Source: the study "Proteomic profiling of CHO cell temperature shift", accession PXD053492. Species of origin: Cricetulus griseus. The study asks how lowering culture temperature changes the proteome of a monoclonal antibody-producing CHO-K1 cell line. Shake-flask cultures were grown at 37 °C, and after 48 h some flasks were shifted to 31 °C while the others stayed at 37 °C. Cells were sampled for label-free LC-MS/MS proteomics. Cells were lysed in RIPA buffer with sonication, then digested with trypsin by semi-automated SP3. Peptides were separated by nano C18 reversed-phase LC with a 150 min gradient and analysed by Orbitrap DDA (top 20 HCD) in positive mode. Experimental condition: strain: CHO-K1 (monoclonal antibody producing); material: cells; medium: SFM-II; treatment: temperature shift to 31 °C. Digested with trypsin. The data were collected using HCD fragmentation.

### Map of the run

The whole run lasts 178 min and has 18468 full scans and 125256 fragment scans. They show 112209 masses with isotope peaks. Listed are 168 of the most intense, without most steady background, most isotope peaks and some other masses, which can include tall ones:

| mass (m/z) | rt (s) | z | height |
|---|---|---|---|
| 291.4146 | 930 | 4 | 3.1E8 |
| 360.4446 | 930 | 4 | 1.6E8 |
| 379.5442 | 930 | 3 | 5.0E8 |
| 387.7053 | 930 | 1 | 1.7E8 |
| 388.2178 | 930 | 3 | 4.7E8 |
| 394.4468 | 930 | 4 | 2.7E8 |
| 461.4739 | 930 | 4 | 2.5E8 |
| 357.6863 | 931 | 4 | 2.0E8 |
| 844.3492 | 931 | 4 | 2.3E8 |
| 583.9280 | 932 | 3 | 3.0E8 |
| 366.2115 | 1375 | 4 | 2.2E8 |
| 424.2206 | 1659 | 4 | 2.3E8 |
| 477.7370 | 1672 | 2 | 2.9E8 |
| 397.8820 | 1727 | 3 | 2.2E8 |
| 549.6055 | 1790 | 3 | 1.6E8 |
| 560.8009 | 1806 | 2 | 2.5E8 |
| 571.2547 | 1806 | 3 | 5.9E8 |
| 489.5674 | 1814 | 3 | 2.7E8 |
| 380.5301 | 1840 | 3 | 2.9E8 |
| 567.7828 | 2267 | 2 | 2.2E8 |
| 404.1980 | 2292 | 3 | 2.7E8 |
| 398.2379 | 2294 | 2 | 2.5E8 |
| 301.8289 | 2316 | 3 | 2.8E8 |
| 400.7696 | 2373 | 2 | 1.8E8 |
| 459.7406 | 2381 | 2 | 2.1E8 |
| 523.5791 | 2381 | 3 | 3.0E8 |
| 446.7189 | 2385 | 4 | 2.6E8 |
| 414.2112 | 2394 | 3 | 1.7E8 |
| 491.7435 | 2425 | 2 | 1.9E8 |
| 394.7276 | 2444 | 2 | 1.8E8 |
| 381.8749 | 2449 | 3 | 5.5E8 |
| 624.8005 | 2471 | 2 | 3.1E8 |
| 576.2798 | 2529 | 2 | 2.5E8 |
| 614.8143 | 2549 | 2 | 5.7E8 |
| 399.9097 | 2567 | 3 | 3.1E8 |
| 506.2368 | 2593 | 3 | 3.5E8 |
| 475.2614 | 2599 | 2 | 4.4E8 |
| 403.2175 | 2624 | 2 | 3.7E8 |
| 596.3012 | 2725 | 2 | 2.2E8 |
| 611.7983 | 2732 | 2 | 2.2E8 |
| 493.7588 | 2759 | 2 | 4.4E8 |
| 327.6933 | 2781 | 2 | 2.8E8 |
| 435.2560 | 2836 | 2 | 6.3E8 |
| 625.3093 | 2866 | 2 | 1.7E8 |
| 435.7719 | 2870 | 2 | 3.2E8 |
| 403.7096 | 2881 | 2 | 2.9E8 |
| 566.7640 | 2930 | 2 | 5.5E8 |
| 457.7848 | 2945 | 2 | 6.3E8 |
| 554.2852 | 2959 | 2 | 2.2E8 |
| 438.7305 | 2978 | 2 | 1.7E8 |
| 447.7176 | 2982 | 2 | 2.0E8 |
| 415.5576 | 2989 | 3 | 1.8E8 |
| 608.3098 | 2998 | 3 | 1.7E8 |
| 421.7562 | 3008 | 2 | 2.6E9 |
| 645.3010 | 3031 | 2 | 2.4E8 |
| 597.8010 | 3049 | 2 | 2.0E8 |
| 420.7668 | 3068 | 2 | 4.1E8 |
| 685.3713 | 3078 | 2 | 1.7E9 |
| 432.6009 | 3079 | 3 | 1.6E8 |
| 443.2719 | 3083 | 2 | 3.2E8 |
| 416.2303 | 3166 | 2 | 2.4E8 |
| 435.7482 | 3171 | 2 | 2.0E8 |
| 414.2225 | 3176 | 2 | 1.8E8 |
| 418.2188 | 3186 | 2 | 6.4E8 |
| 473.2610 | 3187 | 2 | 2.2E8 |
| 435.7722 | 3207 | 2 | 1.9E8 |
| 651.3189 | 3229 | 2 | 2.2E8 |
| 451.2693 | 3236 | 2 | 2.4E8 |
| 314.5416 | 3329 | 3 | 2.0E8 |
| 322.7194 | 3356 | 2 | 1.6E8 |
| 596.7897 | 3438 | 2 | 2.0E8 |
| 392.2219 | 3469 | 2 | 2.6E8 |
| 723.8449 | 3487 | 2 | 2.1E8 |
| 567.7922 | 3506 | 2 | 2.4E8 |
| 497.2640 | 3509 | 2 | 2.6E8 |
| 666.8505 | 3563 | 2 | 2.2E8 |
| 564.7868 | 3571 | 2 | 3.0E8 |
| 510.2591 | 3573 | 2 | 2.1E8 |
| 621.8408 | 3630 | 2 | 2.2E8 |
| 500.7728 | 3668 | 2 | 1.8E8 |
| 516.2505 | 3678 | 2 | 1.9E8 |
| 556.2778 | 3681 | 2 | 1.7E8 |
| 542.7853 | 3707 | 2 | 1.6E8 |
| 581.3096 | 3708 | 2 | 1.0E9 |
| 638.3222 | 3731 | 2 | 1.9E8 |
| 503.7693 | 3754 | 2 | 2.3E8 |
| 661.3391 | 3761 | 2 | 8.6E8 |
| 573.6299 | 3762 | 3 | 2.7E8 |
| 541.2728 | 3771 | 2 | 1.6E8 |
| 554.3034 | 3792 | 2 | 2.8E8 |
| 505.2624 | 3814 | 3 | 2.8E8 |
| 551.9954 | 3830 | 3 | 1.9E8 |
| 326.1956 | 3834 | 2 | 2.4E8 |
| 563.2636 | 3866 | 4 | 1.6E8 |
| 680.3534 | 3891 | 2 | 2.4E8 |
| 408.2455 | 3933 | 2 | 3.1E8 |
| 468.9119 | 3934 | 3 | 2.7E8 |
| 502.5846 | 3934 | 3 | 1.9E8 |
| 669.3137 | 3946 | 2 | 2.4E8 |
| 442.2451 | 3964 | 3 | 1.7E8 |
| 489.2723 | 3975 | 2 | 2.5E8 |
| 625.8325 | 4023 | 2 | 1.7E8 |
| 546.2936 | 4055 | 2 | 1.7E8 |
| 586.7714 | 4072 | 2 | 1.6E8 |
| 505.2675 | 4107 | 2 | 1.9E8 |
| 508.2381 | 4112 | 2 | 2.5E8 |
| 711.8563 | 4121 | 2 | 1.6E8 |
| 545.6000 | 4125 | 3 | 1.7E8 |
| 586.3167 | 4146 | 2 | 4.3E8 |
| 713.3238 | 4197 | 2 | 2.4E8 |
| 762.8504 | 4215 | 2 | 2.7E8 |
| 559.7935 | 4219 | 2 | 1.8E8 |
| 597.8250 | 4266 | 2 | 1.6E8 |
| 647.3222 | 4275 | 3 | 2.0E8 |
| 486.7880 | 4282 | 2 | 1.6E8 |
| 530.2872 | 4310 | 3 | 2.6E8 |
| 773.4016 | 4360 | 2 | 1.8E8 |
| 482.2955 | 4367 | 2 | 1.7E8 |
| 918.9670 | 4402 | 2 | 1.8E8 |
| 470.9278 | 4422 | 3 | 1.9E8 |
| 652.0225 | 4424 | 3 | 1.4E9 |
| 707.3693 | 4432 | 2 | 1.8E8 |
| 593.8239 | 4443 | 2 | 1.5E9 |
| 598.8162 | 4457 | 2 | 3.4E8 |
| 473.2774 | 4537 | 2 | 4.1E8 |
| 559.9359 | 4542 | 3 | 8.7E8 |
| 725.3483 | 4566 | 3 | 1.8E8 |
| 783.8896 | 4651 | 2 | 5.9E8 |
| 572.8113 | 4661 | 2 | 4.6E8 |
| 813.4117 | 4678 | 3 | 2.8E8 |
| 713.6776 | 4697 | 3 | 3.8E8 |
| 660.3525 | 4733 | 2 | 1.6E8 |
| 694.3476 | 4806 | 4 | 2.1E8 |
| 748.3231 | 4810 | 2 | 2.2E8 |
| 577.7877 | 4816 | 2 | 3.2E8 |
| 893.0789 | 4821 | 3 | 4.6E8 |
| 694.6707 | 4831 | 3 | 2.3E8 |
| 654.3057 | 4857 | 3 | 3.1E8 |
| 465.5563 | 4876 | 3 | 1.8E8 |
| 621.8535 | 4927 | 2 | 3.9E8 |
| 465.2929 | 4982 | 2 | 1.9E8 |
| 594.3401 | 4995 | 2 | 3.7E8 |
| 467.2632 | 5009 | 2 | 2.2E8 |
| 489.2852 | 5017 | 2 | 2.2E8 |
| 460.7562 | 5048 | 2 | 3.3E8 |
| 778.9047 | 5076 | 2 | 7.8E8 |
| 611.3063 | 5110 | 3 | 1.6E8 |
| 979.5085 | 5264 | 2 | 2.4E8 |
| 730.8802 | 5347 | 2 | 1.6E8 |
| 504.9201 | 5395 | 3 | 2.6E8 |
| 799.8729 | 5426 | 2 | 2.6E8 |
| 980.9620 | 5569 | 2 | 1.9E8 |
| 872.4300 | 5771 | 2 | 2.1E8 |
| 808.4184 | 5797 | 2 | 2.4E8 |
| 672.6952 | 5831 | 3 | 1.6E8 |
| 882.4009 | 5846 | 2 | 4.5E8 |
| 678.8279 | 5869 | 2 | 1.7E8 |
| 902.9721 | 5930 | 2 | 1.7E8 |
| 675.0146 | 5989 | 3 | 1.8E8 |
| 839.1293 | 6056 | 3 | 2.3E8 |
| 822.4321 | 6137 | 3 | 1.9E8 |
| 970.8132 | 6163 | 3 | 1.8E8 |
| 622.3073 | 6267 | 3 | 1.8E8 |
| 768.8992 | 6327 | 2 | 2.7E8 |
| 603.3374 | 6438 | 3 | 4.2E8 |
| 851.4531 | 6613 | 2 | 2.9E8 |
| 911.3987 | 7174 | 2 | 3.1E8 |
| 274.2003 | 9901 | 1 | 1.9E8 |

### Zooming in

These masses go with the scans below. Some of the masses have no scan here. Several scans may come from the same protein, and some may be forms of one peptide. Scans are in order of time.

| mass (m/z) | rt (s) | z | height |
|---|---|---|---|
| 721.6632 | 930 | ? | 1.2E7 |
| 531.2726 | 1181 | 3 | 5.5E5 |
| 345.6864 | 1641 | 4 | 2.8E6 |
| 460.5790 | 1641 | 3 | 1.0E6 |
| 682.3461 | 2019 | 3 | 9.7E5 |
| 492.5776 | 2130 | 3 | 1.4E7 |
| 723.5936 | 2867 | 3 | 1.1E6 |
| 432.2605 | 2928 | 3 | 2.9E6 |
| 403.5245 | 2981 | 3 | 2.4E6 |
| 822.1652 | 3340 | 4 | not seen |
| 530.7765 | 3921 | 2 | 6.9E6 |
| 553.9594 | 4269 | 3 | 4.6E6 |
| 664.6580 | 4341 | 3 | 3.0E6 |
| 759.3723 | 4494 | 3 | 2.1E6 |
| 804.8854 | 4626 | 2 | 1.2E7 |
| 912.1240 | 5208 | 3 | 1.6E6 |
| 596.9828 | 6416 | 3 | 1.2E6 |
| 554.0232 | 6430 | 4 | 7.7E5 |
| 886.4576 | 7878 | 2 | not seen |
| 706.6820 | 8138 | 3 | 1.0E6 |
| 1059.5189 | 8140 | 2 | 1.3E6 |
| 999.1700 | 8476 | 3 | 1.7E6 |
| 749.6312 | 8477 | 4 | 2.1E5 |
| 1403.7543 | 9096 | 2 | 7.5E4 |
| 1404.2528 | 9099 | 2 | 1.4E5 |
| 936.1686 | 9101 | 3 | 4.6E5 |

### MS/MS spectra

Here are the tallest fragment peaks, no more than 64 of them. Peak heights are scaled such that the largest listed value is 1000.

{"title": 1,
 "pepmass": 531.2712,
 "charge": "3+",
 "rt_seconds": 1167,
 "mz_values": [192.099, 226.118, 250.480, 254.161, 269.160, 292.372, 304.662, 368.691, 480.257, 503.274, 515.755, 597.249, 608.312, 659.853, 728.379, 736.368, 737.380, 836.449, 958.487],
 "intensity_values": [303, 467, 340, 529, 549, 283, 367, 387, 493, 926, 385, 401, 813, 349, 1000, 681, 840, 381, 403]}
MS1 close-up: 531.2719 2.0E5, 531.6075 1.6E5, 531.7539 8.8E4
Candidate: RPPEQQQPQPHHI
Confidence: very high, 99%
Assigned peaks: 269.16 y2; 503.27 y4; 728.38 y6; 254.16 b2; 480.26 b4; 608.31 b5; 304.66 b5++; 736.37 b6; 368.69 b6++; 226.12 internal-QP

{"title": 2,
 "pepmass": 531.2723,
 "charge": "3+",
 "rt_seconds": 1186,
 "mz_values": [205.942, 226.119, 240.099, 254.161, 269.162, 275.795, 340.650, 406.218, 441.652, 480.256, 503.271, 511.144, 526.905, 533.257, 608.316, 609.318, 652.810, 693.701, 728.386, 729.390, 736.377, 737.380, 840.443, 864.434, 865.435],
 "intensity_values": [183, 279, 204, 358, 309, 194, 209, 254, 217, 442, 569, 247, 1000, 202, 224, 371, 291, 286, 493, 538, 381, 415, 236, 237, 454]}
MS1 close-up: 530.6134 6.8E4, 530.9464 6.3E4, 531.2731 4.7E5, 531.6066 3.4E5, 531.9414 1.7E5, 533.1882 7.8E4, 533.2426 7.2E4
Same precursor as scan 1 and at about the same time. Shared peaks include scan 1's b2, b4, b5, b6, y2, y4 and y6.
Candidate: RPPEQQQPQPHHI
Confidence: very high, 99%
Assigned peaks: 269.16 y2; 406.22 y3; 503.27 y4; 728.39 y6; 254.16 b2; 480.26 b4; 608.32 b5; 736.38 b6; 864.43 b7

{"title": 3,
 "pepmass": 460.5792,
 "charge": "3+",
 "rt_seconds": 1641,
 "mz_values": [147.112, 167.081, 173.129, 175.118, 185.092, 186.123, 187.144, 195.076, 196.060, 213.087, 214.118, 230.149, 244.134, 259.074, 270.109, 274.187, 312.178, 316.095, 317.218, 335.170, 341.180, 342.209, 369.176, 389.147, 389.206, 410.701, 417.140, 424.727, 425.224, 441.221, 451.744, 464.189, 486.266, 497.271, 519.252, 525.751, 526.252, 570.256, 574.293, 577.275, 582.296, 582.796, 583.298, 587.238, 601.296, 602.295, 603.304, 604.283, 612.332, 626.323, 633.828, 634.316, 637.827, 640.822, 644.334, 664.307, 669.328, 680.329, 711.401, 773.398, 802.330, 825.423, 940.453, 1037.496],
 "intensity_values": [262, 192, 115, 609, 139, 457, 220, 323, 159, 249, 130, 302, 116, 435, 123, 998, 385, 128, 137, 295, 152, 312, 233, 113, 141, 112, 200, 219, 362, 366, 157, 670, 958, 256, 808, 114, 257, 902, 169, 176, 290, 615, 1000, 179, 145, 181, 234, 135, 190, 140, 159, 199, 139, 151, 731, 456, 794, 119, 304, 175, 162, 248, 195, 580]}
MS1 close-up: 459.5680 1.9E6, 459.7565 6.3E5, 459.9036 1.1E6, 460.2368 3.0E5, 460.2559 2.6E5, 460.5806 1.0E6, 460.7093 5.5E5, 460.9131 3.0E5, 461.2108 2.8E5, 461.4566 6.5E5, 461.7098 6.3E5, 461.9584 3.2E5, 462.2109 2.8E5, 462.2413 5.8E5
Candidate: ITKPDGVVEEHR
Confidence: very high, 99%
Assigned peaks: 175.12 y1; 312.18 y2; 441.22 y3; 570.26 y4; 669.33 y5; 335.17 y5++; 825.42 y7; 940.45 y8; 1037.50 y9; 519.25 y9++; 583.30 y10++; 633.83 y11++; 612.33 b6; 711.40 b7; 603.30 b11++; 574.29 y10-H2O++; 187.14 a2; 270.11 internal-PDG; 341.18 internal-KPD; 369.18 internal-PDGV
Probably co-isolated: DDREAQSIC[Carbamidomethyl]ER/3 at m/z 460.20, with 464.19 y3; 577.28 y4; 587.24 b5; 664.31 y5; 802.33 b7

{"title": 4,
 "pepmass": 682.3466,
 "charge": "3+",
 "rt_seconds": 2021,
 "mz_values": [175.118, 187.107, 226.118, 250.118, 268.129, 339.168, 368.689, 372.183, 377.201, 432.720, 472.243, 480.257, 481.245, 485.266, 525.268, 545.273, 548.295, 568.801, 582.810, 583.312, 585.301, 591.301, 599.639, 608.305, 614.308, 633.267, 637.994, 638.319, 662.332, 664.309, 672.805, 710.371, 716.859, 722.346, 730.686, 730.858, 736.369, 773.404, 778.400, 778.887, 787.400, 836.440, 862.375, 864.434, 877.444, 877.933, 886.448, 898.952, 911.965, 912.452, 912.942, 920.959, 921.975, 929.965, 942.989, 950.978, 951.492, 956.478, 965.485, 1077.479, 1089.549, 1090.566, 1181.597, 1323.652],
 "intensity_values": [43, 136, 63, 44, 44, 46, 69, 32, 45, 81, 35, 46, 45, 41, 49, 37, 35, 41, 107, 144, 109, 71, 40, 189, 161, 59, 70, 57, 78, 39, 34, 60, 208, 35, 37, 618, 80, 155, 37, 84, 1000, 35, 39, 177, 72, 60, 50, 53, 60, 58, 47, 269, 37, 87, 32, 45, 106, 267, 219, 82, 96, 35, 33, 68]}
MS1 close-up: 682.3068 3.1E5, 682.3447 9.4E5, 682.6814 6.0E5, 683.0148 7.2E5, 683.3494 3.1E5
Compared with scan 2, this peptide measures about 453.22 Da heavier. Recurring here: scan 2's b4, b5, b6 and b7. Shifted by that mass: scan 2's y4 to 956.48 (y9 here), y6 to 1181.60 (y11 here).
Candidate: RPPEQQQPQPHHIPTSAP
Confidence: very high, 99%
Assigned peaks: 187.11 y2; 472.24 y5; 956.48 y9; 1181.60 y11; 591.30 y11++; 480.26 b4; 608.31 b5; 736.37 b6; 368.69 b6++; 864.43 b7; 432.72 b7++; 481.25 b8++; 1089.55 b9; 545.27 b9++; 1323.65 b11; 662.33 b11++; 730.86 b12++; 787.40 b13++; 886.45 b15++; 929.97 b16++; 965.49 b17++; 722.35 b12-NH3++; 778.40 b13-H2O++; 778.89 b13-NH3++; 877.44 b15-H2O++; 877.93 b15-NH3++; 920.96 b16-H2O++; 836.44 a7; 226.12 internal-QP; 710.37 internal-PQPHHI

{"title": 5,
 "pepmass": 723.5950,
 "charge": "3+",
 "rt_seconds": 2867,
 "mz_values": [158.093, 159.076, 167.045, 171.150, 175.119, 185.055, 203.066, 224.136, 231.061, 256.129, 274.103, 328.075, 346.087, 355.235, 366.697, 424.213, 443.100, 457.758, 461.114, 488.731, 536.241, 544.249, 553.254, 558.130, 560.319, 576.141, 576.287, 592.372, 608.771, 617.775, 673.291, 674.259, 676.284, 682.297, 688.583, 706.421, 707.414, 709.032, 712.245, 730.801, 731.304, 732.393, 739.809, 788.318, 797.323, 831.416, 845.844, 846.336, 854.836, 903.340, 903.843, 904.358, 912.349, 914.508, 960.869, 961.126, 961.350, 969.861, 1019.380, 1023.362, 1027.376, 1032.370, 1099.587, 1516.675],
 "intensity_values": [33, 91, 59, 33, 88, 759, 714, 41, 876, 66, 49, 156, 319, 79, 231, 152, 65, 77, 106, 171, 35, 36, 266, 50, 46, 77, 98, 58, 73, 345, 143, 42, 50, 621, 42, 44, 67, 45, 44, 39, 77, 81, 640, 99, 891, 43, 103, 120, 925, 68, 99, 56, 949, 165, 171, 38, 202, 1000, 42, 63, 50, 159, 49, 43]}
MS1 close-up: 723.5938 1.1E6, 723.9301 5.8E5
Candidate: DDDDDDDEEEEDRGTWGR
Confidence: very high, 99%
Assigned peaks: 175.12 y1; 576.29 y5; 732.39 y6; 366.70 y6++; 424.21 y7++; 488.73 y8++; 553.25 y9++; 617.78 y10++; 682.30 y11++; 739.81 y12++; 797.32 y13++; 854.84 y14++; 912.35 y15++; 969.86 y16++; 1027.38 y17++; 231.06 b2; 346.09 b3; 461.11 b4; 576.14 b5; 158.09 y1-NH3; 544.25 y9-H2O++; 608.77 y10-H2O++; 673.29 y11-H2O++; 730.80 y12-H2O++; 788.32 y13-H2O++; 903.34 y15-H2O++; 903.84 y15-NH3++; 961.35 y16-NH3++; 328.08 b3-H2O; 443.10 b4-H2O; 558.13 b5-H2O; 203.07 a2; 159.08 internal-GT

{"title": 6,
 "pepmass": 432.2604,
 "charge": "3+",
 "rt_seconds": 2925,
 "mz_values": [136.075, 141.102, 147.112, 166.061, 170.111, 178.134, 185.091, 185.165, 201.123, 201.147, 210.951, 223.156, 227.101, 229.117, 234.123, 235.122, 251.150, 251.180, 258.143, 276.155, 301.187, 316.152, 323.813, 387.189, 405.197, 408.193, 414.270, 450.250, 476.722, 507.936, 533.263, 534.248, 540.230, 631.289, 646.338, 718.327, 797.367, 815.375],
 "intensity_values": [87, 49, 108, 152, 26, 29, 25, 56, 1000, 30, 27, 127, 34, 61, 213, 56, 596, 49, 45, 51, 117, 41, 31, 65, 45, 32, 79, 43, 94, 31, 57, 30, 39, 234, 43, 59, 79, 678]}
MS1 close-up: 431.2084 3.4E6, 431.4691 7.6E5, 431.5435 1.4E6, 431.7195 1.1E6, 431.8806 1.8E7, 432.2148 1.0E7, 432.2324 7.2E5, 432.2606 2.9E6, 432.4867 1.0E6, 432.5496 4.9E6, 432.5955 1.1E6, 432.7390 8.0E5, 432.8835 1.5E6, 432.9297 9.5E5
Candidate: unidentified

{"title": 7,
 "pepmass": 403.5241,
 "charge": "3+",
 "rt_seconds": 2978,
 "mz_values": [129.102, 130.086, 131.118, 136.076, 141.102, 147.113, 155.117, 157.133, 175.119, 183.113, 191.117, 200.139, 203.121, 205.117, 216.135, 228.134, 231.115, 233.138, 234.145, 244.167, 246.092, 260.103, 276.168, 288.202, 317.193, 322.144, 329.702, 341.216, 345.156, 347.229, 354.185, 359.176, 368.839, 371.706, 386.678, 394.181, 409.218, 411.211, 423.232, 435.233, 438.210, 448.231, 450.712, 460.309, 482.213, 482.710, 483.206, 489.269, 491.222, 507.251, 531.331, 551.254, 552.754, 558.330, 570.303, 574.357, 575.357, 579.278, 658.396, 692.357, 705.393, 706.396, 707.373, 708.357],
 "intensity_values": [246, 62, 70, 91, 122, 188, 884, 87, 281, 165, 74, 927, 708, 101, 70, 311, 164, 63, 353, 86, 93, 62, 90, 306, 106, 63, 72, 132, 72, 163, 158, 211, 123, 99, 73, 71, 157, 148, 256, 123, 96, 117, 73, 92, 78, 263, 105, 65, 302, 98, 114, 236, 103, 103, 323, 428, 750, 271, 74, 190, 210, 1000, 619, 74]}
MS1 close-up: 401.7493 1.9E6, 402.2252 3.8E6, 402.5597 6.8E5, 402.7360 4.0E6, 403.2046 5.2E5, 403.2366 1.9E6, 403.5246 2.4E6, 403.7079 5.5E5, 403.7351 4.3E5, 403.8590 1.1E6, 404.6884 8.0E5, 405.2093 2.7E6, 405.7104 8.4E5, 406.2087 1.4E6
Candidate: NIC[Carbamidomethyl]NHFFTR
Confidence: very high, 99%
Assigned peaks: 175.12 y1; 276.17 y2; 423.23 y3; 570.30 y4; 707.37 y5; 354.19 y5++; 411.21 y6++; 491.22 y7++; 228.13 b2; 482.21 y7-H2O++; 482.71 y7-NH3++; 200.14 a2

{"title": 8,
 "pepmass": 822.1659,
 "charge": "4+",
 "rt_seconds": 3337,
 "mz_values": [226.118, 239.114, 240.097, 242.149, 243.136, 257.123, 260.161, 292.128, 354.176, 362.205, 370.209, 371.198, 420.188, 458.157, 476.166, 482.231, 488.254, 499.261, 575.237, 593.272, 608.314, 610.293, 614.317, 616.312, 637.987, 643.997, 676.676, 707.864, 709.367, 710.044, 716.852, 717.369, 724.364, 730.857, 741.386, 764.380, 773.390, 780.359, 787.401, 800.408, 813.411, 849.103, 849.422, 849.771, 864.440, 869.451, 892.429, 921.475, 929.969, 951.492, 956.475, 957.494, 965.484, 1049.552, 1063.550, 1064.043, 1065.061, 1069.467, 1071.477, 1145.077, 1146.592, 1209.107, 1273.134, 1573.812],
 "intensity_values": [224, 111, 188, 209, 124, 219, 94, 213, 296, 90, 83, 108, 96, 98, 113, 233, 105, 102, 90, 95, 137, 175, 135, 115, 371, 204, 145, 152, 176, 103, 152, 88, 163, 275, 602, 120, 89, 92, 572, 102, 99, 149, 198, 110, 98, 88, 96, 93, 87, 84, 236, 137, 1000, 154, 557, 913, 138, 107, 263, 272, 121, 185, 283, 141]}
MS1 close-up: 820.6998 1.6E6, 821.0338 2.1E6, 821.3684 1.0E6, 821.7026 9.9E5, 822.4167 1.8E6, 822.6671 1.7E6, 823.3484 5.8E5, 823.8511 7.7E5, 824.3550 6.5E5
Against scan 4, the neutral mass is about 1240.62 Da heavier. Recurring here: that scan's b5, b7, b12++, b13++, b16++ and b17++.
Candidate: RPPEQQQPQPHHIPTSAPVYQQPQQQQL
Confidence: high, 90%
Assigned peaks: 260.16 y2; 741.39 y6; 869.45 y7; 608.31 b5; 864.44 b7; 730.86 b12++; 1573.81 b13; 787.40 b13++; 929.97 b16++; 965.48 b17++; 644.00 b17+++; 1063.55 b19++; 709.37 b19+++; 1145.08 b20++; 1209.11 b21++; 1273.13 b22++; 849.10 b22+++; 242.15 y2-H2O; 243.14 y2-NH3; 370.21 y3-H2O; 371.20 y3-NH3; 499.26 y4-NH3; 724.36 y6-NH3; 956.48 b17-H2O++; 226.12 internal-QP; 257.12 internal-QQ; 292.13 internal-YQ; 354.18 internal-QQP; 420.19 internal-YQQ; 488.25 internal-PVYQ; 610.29 internal-PQQQQ; 616.31 internal-PVYQQ; 1064.04 b19++ isotope

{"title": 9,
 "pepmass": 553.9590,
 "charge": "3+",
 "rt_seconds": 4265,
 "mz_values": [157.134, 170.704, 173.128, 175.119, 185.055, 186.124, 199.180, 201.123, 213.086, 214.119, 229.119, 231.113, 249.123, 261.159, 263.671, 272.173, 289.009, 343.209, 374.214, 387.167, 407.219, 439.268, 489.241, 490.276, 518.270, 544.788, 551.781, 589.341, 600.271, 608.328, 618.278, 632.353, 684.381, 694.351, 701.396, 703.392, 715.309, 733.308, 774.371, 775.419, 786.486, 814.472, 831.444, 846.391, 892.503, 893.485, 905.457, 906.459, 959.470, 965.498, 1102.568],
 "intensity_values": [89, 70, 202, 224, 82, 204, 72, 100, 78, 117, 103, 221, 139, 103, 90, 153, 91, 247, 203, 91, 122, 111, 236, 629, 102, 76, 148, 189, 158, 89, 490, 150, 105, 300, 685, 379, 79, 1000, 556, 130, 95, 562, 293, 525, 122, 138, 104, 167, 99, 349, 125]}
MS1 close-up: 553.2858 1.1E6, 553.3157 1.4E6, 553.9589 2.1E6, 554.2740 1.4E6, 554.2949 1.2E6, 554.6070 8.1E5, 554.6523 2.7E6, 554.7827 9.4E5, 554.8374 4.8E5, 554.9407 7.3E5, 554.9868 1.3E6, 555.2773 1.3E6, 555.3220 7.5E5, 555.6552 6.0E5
Candidate: KLQSPFILDEDQAR
Confidence: very high, 99%
Assigned peaks: 175.12 y1; 374.21 y3; 489.24 y4; 618.28 y5; 733.31 y6; 846.39 y7; 959.47 y8; 701.40 b6; 814.47 b7; 600.27 y5-H2O; 715.31 y6-H2O; 439.27 b4-H2O; 684.38 b6-NH3; 786.49 a7; 201.12 internal-LD-CO; 229.12 internal-LD; 261.16 internal-FI

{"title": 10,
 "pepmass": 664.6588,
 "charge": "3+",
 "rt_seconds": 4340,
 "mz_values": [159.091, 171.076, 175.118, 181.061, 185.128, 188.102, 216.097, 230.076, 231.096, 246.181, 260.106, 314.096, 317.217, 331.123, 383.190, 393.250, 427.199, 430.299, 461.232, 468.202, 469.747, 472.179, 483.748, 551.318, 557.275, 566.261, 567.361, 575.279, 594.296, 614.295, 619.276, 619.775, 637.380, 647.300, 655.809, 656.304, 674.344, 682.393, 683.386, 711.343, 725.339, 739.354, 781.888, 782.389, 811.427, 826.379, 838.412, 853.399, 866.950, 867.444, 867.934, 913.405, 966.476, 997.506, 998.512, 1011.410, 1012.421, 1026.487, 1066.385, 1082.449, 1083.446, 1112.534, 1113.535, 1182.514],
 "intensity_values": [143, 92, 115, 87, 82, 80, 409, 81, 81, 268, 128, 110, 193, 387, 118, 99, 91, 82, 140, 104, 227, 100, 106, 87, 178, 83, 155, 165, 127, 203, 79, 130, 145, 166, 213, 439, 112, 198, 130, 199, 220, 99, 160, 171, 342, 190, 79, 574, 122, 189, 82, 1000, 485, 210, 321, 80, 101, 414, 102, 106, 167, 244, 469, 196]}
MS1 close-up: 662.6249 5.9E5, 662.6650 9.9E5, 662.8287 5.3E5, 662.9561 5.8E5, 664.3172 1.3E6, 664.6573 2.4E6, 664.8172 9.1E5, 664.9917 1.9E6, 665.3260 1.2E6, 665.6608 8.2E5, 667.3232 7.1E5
Candidate: GAMITHQNIISDC[Carbamidomethyl]SAFVK
Confidence: very high, 99%
Assigned peaks: 246.18 y2; 393.25 y3; 551.32 y5; 711.34 y6; 826.38 y7; 913.41 y8; 1026.49 y9; 866.95 y15++; 260.11 b3; 739.35 b7; 853.40 b8; 427.20 b8++; 966.48 b9; 483.75 b9++; 575.28 b11-NH3++; 867.44 y15++ isotope

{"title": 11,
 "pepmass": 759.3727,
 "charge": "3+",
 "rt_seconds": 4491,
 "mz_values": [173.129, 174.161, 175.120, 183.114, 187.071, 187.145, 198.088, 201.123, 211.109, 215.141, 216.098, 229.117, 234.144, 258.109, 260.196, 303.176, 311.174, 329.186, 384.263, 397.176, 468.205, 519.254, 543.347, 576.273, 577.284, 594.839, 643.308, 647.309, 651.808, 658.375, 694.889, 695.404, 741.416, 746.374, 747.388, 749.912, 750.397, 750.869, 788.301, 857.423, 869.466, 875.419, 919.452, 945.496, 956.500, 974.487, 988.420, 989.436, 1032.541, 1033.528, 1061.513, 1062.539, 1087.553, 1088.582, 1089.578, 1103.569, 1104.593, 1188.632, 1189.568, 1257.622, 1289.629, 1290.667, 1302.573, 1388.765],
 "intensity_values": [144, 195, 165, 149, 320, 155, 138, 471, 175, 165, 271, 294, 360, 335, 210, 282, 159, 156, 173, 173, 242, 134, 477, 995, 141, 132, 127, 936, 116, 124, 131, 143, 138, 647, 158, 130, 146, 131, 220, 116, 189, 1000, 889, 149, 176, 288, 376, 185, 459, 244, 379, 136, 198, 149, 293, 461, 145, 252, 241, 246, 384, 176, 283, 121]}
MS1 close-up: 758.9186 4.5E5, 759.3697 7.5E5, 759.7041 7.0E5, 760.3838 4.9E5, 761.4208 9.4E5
Candidate: ALKAPC[Carbamidomethyl]DLSMQSVEVAGTDGAR
Confidence: very high, 99%
Assigned peaks: 175.12 y1; 303.18 y3; 519.25 y5; 576.27 y6; 647.31 y7; 746.37 y8; 875.42 y9; 974.49 y10; 1061.51 y11; 1189.57 y12; 384.26 b4; 869.47 b8; 956.50 b9; 651.81 b12++; 857.42 y9-H2O; 643.31 b12-NH3++

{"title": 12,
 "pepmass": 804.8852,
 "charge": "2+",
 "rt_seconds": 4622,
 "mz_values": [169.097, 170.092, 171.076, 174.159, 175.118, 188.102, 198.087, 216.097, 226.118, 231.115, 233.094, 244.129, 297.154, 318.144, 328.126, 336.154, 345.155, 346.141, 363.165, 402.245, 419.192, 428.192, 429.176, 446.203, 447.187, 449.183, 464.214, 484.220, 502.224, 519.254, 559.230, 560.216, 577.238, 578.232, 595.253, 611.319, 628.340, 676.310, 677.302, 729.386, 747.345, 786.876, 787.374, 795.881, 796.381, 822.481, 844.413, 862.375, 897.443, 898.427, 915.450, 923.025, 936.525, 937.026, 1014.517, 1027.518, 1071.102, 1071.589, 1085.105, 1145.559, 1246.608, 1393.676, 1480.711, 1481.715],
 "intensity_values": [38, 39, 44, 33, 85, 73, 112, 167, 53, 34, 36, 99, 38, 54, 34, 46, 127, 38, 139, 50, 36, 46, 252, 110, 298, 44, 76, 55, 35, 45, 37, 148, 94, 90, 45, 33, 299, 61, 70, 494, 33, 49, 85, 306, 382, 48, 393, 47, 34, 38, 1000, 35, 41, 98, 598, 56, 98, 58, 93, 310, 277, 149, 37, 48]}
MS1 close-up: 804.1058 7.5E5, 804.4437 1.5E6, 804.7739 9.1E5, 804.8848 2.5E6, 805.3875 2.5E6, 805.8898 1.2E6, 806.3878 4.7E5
Candidate: QSFTMVADTPENLR
Confidence: very high, 99%
Assigned peaks: 175.12 y1; 402.25 y3; 628.34 y5; 729.39 y6; 844.41 y7; 915.45 y8; 1014.52 y9; 1145.56 y10; 1246.61 y11; 1393.68 y12; 1480.71 y13; 216.10 b2; 363.17 b3; 464.21 b4; 595.25 b5; 611.32 y5-NH3; 897.44 y8-H2O; 898.43 y8-NH3; 198.09 b2-H2O; 345.16 b3-H2O; 346.14 b3-NH3; 446.20 b4-H2O; 447.19 b4-NH3; 577.24 b5-H2O; 578.23 b5-NH3; 676.31 b6-H2O; 747.35 b7-H2O; 862.38 b8-H2O; 188.10 a2; 795.88 parent-H2O++; 231.12 internal-MV; 233.09 internal-TM; 318.14 internal-SFT-H2O; 336.15 internal-SFT; 796.38 parent-H2O++ isotope; 1481.72 y13 isotope

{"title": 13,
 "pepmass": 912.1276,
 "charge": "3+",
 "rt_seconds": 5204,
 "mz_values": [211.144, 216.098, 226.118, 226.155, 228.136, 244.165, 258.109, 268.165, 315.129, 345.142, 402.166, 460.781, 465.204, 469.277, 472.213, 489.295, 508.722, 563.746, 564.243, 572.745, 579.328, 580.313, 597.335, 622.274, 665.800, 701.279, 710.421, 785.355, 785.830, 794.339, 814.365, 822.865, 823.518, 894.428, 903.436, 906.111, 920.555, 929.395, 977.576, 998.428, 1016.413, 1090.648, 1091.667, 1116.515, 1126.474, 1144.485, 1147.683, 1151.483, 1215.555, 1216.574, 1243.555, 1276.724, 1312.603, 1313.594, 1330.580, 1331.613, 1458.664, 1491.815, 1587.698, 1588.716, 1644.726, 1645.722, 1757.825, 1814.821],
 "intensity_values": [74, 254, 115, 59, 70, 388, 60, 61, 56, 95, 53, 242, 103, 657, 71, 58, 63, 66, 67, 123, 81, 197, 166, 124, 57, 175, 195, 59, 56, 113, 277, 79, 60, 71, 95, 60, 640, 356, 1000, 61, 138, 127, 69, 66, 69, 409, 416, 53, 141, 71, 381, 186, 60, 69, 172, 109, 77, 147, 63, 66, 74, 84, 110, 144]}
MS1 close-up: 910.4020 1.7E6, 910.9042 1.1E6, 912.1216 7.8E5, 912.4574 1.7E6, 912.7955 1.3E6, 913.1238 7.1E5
Candidate: AREDNDLDSQVSQEGLGPLLQPQPK
Confidence: very high, 99%
Assigned peaks: 244.17 y2; 469.28 y4; 597.34 y5; 710.42 y6; 823.52 y7; 920.56 y8; 460.78 y8++; 977.58 y9; 489.30 y9++; 1090.65 y10; 1147.68 y11; 1276.72 y12; 1491.82 y14; 472.21 b4; 701.28 b6; 814.37 b7; 929.40 b8; 465.20 b8++; 1016.41 b9; 508.72 b9++; 1144.49 b10; 572.75 b10++; 1243.56 b11; 622.27 b11++; 1330.58 b12; 665.80 b12++; 1458.66 b13; 1587.70 b14; 794.34 b14++; 1644.73 b15; 822.87 b15++; 1757.83 b16; 1814.82 b17; 226.16 y2-H2O; 580.31 y5-NH3; 998.43 b9-H2O; 1126.47 b10-H2O; 563.75 b10-H2O++; 564.24 b10-NH3++; 785.36 b14-H2O++; 785.83 b14-NH3++; 1215.56 a11; 906.11 parent-H2O+++; 211.14 internal-PL; 216.10 internal-SQ; 226.12 internal-QP; 228.14 internal-QV; 258.11 internal-QE; 268.17 internal-LGP; 315.13 internal-QEG; 345.14 internal-SQE; 1645.72 b15 isotope

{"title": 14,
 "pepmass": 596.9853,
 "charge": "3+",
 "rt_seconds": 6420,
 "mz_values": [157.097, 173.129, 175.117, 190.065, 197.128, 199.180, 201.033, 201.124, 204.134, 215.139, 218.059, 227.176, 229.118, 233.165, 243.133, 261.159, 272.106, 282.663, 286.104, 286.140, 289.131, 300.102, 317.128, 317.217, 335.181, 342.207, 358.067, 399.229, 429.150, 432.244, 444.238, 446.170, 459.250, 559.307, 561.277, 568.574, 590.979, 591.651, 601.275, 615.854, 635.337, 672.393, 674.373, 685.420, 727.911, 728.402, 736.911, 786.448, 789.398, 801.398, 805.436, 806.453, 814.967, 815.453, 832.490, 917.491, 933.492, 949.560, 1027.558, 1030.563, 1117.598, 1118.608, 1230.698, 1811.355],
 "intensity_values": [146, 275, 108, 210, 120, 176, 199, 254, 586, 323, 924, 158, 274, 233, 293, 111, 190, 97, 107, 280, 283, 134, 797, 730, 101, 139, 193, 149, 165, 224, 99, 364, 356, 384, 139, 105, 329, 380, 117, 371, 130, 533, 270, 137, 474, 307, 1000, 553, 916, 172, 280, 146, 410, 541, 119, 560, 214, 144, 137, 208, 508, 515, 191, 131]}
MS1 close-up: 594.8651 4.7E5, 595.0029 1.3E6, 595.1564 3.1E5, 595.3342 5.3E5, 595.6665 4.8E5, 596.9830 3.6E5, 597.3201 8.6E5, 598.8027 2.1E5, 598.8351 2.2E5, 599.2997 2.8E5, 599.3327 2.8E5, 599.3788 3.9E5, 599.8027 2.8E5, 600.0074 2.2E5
Candidate: C[Carbamidomethyl]GVEIISLKDLEDLGK
Confidence: very high, 99%
Assigned peaks: 204.13 y2; 317.22 y3; 432.24 y4; 674.37 y6; 789.40 y7; 917.49 y8; 459.25 y8++; 1030.56 y9; 1117.60 y10; 559.31 y10++; 1230.70 y11; 615.85 y11++; 672.39 y12++; 736.91 y13++; 786.45 y14++; 814.97 y15++; 218.06 b2; 317.13 b3; 446.17 b4; 727.91 y13-H2O++; 728.40 y13-NH3++; 806.45 y15-NH3++; 190.07 a2; 289.13 a3; 590.98 parent-H2O+++; 157.10 internal-GV; 173.13 internal-IS-CO; 199.18 internal-II-CO; 201.12 internal-IS; 215.14 internal-EI-CO; 227.18 internal-II; 229.12 internal-VE; 243.13 internal-EI; 286.14 internal-GVE; 1118.61 y10 isotope

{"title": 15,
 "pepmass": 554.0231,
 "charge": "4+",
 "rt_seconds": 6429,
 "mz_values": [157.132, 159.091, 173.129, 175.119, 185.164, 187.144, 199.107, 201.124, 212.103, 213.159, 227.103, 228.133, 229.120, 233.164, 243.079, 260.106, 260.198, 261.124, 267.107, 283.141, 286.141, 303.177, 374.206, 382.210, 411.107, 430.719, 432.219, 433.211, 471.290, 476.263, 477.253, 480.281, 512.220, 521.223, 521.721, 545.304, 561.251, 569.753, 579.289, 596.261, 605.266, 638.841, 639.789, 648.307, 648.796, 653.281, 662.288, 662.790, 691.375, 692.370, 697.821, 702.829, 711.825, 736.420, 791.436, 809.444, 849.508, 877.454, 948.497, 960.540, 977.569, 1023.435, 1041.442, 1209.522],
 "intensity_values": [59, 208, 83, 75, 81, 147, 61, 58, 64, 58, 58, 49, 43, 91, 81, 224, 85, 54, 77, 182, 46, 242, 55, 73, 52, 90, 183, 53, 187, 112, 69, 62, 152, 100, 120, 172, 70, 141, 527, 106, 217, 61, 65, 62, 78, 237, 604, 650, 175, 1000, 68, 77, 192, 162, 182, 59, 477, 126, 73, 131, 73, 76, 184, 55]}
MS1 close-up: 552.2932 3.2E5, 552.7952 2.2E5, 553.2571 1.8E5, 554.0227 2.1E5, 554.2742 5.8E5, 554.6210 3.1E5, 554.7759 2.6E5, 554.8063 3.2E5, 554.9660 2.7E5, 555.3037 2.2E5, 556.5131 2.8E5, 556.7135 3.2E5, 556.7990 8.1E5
Candidate: EHDFFHLDPANVVLFEQR
Confidence: very high, 99%
Assigned peaks: 175.12 y1; 303.18 y2; 432.22 y3; 579.29 y4; 692.37 y5; 791.44 y6; 267.11 b2; 1041.44 b8; 521.22 b8++; 569.75 b9++; 1209.52 b10; 605.27 b10++; 662.29 b11++; 711.83 b12++; 1023.44 b8-H2O; 512.22 b8-H2O++; 596.26 b10-H2O++; 653.28 b11-H2O++; 702.83 b12-H2O++; 283.14 internal-PAN; 382.21 internal-PANV; 521.72 b8++ isotope; 662.79 b11++ isotope
Probably co-isolated: IVEPYIAWGYPNLK/3 at m/z 554.97, with 213.16 b2; 260.20 y2; 471.29 y4; 691.38 y6; 877.45 y7; 948.50 y8

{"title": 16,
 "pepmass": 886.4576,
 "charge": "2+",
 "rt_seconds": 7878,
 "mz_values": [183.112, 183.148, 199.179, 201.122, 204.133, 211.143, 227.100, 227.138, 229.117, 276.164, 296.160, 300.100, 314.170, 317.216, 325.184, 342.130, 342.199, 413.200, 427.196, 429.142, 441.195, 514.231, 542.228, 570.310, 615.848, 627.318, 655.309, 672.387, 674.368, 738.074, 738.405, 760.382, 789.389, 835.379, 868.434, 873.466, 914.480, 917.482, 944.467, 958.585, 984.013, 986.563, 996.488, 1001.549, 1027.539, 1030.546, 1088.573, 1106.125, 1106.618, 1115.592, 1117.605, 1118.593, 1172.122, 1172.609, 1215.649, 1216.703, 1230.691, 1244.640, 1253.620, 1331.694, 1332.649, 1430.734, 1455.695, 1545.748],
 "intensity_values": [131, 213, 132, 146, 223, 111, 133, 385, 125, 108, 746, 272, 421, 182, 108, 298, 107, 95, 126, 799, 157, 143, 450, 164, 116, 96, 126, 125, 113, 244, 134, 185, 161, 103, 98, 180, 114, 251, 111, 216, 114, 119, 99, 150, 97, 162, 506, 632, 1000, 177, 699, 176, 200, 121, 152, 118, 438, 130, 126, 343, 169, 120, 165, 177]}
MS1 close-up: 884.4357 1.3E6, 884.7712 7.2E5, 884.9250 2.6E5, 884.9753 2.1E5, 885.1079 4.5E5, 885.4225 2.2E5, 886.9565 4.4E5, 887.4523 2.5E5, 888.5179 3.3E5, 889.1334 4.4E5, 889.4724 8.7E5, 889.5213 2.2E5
Relative to scan 14, this peptide measures about 17.03 Da lighter. The peaks in common include that scan's y3, y6, y7, y8, y10, y11, y11++ and y12++. Shifted by that mass: that scan's b3 to 300.10, b4 to 429.14.
Candidate: C[Pyro-carbamidomethyl]GVEIISLKDLEDLGK
Confidence: moderate, 70%
Assigned peaks: 204.13 y2; 317.22 y3; 674.37 y6; 789.39 y7; 917.48 y8; 1117.61 y10; 1230.69 y11; 615.85 y11++; 672.39 y12++; 300.10 b3; 429.14 b4; 542.23 b5; 655.31 b6; 1455.70 b13; 514.23 a5; 627.32 a6; 342.20 internal-VEI

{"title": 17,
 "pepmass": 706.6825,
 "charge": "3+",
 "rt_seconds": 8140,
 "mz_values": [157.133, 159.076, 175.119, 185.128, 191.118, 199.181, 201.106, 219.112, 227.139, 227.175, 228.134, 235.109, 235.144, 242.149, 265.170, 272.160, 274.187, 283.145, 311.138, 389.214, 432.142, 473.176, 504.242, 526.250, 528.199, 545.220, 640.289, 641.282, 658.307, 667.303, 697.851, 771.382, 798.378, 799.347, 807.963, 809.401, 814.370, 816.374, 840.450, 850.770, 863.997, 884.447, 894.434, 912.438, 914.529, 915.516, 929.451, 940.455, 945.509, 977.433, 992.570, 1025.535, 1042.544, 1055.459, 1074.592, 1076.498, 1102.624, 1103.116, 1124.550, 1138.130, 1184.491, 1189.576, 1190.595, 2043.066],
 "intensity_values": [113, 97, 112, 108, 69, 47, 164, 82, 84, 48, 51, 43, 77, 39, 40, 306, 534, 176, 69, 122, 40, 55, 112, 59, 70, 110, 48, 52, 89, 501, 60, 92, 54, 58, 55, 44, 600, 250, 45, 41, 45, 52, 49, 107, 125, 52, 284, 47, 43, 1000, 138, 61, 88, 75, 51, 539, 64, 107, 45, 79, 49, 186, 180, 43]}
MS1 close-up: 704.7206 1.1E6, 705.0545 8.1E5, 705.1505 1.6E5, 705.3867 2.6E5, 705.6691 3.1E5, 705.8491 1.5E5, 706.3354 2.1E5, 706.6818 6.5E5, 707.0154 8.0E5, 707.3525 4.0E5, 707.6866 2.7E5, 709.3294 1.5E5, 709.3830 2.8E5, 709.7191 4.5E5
Candidate: SALLDSDNLLVYFYDDVR
Confidence: very high, 99%
Assigned peaks: 175.12 y1; 274.19 y2; 389.21 y3; 504.24 y4; 667.30 y5; 814.37 y6; 977.43 y7; 1076.50 y8; 1189.58 y9; 159.08 b2; 272.16 b3; 816.37 b8; 929.45 b9; 1042.54 b10; 799.35 b8-NH3; 912.44 b9-NH3; 157.13 internal-AL-CO; 185.13 internal-AL; 199.18 internal-LL-CO; 227.18 internal-LL; 228.13 internal-NL; 283.15 internal-YF-CO; 311.14 internal-YF

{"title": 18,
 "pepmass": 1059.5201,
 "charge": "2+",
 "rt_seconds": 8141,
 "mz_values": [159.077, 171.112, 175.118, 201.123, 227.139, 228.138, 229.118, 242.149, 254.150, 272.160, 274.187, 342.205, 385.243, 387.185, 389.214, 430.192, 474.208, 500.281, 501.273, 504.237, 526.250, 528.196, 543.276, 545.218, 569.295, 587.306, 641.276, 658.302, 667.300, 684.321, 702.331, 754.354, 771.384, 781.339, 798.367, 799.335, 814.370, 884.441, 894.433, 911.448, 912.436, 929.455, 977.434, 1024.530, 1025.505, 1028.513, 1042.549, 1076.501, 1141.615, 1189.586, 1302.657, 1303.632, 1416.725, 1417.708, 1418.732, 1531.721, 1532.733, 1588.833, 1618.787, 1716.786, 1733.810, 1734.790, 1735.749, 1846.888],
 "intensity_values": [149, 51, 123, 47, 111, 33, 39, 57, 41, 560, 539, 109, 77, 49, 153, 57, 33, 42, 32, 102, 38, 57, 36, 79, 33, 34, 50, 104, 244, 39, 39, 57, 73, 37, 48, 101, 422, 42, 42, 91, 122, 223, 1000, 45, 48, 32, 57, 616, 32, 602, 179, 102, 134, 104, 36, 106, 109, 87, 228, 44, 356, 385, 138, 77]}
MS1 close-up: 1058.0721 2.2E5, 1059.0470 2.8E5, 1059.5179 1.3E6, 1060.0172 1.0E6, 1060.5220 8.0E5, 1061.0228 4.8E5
The same neutral mass as scan 17, at another charge and at about the same time. Recurring here: scan 17's y2, y3, y4, y5, y6, y7, y8 and y9.
Candidate: SALLDSDNLLVYFYDDVR
Confidence: very high, 99%
Assigned peaks: 175.12 y1; 274.19 y2; 389.21 y3; 504.24 y4; 667.30 y5; 814.37 y6; 977.43 y7; 1076.50 y8; 1189.59 y9; 1302.66 y10; 1416.73 y11; 1531.72 y12; 1618.79 y13; 1733.81 y14; 1846.89 y15; 159.08 b2; 272.16 b3; 385.24 b4; 500.28 b5; 587.31 b6; 702.33 b7; 929.46 b9; 1042.55 b10; 1141.62 b11; 1716.79 y14-NH3; 254.15 b3-H2O; 569.30 b6-H2O; 684.32 b7-H2O; 798.37 b8-H2O; 799.34 b8-NH3; 911.45 b9-H2O; 912.44 b9-NH3; 1024.53 b10-H2O; 1025.51 b10-NH3; 201.12 internal-LD-CO; 229.12 internal-LD; 342.21 internal-LLD; 430.19 internal-SDNL; 1532.73 y12 isotope

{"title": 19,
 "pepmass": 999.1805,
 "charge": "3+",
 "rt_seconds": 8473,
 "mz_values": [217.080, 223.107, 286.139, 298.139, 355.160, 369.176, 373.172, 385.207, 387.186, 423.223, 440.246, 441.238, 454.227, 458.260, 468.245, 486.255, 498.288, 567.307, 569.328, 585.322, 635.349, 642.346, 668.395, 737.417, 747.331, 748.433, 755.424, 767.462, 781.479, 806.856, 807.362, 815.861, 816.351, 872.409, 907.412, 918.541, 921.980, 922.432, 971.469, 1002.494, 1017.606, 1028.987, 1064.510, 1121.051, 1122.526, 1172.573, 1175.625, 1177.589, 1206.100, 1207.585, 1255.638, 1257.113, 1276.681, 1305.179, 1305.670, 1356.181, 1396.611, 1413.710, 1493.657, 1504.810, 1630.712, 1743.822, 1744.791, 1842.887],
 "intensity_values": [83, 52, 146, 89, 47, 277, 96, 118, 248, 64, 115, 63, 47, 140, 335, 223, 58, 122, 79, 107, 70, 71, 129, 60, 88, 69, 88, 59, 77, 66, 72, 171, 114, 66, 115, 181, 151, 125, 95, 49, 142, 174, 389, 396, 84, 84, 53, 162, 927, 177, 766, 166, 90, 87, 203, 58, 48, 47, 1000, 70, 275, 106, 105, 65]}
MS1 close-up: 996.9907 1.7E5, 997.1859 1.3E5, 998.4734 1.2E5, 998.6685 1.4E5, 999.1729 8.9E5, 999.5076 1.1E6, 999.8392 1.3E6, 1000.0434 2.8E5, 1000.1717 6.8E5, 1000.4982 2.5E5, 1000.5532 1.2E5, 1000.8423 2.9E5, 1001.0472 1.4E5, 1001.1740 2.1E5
Candidate: GLDTVVGLLADVVLHPC[Carbamidomethyl]LTDEEIEMTR
Confidence: high, 90%
Assigned peaks: 907.41 y7; 1396.61 y11; 1493.66 y12; 747.33 y12++; 1630.71 y13; 815.86 y13++; 1743.82 y14; 872.41 y14++; 1842.89 y15; 971.47 y16++; 1028.99 y17++; 1064.51 y18++; 1121.05 y19++; 1177.59 y20++; 1206.10 y21++; 1255.64 y22++; 1305.18 y23++; 286.14 b3; 387.19 b4; 486.26 b5; 585.32 b6; 642.35 b7; 755.42 b8; 806.86 y13-H2O++; 807.36 y13-NH3++; 369.18 b4-H2O; 468.25 b5-H2O; 567.31 b6-H2O; 737.42 b8-H2O; 458.26 a5; 217.08 internal-DT; 385.21 internal-ADVV; 1305.67 y23++ isotope

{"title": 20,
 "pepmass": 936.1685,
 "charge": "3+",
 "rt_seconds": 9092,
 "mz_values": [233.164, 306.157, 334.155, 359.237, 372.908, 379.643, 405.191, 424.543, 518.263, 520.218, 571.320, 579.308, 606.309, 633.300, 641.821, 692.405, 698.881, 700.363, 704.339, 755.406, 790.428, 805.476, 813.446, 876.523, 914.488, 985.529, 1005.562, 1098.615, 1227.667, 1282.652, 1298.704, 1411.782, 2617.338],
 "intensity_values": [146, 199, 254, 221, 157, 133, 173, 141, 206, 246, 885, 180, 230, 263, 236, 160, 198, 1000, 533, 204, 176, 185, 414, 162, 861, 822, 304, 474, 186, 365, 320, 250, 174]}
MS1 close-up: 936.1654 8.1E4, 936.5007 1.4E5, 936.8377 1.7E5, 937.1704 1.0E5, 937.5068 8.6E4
Candidate: FWADLAPEPLAALLAELATLEPDALR
Confidence: very high, 99%
Assigned peaks: 359.24 y3; 571.32 y5; 700.36 y6; 813.45 y7; 914.49 y8; 985.53 y9; 1098.62 y10; 1227.67 y11; 1298.70 y12; 1411.78 y13; 334.16 b2; 405.19 b3; 520.22 b4; 633.30 b5; 704.34 b6; 1282.65 b12; 306.16 a2

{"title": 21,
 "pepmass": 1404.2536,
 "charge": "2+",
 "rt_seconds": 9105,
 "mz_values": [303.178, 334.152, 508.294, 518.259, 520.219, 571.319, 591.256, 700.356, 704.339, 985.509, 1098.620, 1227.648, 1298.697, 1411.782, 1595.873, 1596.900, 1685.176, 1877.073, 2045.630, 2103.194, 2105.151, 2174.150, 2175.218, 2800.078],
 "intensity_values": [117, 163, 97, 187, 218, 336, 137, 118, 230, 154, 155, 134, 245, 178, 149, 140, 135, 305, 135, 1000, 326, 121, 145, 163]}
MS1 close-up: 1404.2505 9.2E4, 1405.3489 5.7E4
Candidate: FWADLAPEPLAALLAELATLEPDALR selected as M+1
Confidence: high, 90%
Assigned peaks: 571.32 y5; 700.36 y6; 1098.62 y10; 1227.65 y11; 1298.70 y12; 1411.78 y13; 1595.87 y15; 1877.07 y18; 2103.19 y20; 334.15 b2; 520.22 b4; 704.34 b6

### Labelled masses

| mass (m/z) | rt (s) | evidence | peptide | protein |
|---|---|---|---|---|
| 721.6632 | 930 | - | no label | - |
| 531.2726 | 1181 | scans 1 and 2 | RPPEQQQPQPHHI | Lasp1 |
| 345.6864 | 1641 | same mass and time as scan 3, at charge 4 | ITKPDGVVEEHR | Hax1 |
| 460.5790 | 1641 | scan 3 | ITKPDGVVEEHR | Hax1 |
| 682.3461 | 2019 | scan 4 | RPPEQQQPQPHHIPTSAP | Lasp1 |
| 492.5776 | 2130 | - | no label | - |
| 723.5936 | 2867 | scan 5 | DDDDDDDEEEEDRGTWGR | Hax1 |
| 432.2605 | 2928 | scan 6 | no label | - |
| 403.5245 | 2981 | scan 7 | NIC[Carbamidomethyl]NHFFTR | UDP-N-acetylhexosamine pyrophosphorylase-like protein 1 (G3IJB9) |
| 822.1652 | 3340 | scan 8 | RPPEQQQPQPHHIPTSAPVYQQPQQQQL | Lasp1 |
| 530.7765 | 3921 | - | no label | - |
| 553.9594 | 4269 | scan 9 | KLQSPFILDEDQAR | UDP-N-acetylhexosamine pyrophosphorylase-like protein 1 (G3IJB9) |
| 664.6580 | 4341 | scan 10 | GAMITHQNIISDC[Carbamidomethyl]SAFVK | Long-chain-fatty-acid--CoA ligase (G3I8X2) |
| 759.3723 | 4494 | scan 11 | ALKAPC[Carbamidomethyl]DLSMQSVEVAGTDGAR | Long-chain-fatty-acid--CoA ligase (G3I8X2) |
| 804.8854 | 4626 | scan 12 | QSFTMVADTPENLR | Lasp1 |
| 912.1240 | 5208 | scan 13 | AREDNDLDSQVSQEGLGPLLQPQPK | Hax1 |
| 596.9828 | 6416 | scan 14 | C[Carbamidomethyl]GVEIISLKDLEDLGK | Long-chain-fatty-acid--CoA ligase (G3I8X2) |
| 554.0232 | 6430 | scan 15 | EHDFFHLDPANVVLFEQR | UDP-N-acetylhexosamine pyrophosphorylase-like protein 1 (G3IJB9) |
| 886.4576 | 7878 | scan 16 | C[Pyro-carbamidomethyl]GVEIISLKDLEDLGK (uncertain) | Long-chain-fatty-acid--CoA ligase (G3I8X2), if the peptide is right |
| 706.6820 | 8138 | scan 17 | SALLDSDNLLVYFYDDVR | Long-chain-fatty-acid--CoA ligase (G3I8X2) |
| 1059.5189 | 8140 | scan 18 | SALLDSDNLLVYFYDDVR | Long-chain-fatty-acid--CoA ligase (G3I8X2) |
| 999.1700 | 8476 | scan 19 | GLDTVVGLLADVVLHPC[Carbamidomethyl]LTDEEIEMTR | Pmpca |
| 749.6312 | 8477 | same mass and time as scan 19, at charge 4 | GLDTVVGLLADVVLHPC[Carbamidomethyl]LTDEEIEMTR | Pmpca |
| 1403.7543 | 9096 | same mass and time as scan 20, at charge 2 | FWADLAPEPLAALLAELATLEPDALR | UDP-N-acetylhexosamine pyrophosphorylase-like protein 1 (G3IJB9) |
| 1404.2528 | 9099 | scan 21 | FWADLAPEPLAALLAELATLEPDALR selected as M+1 | UDP-N-acetylhexosamine pyrophosphorylase-like protein 1 (G3IJB9) |
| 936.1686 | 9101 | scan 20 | FWADLAPEPLAALLAELATLEPDALR | UDP-N-acetylhexosamine pyrophosphorylase-like protein 1 (G3IJB9) |

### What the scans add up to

- Scans 1, 2, 4, 8 and 12: 4 peptides of LIM and SH3 domain protein 1 (Lasp1, A0A3L7HCL7). These scans cover residues 60-73 and 154-181 of its 263 residues.
- Scans 3, 5 and 13: 3 peptides of HCLS1-associated protein X-1 (Hax1, A0A3L7IGC1). These scans cover residues 30-47, 179-203 and 214-225 of its 277 residues.
- Scans 7, 9, 15, 20 and 21: 4 peptides of UDP-N-acetylhexosamine pyrophosphorylase-like protein 1 (I79_023952, G3IJB9). These scans cover residues 22-47, 183-200, 330-338 and 503-516 of its 523 residues.
- Scans 10, 11, 14, 17 and 18: 4 peptides of Long-chain-fatty-acid--CoA ligase (I79_020004, G3I8X2). These scans cover residues 50-71, 73-90, 241-256 and 285-302 of its 724 residues. Scan 16 may belong here too.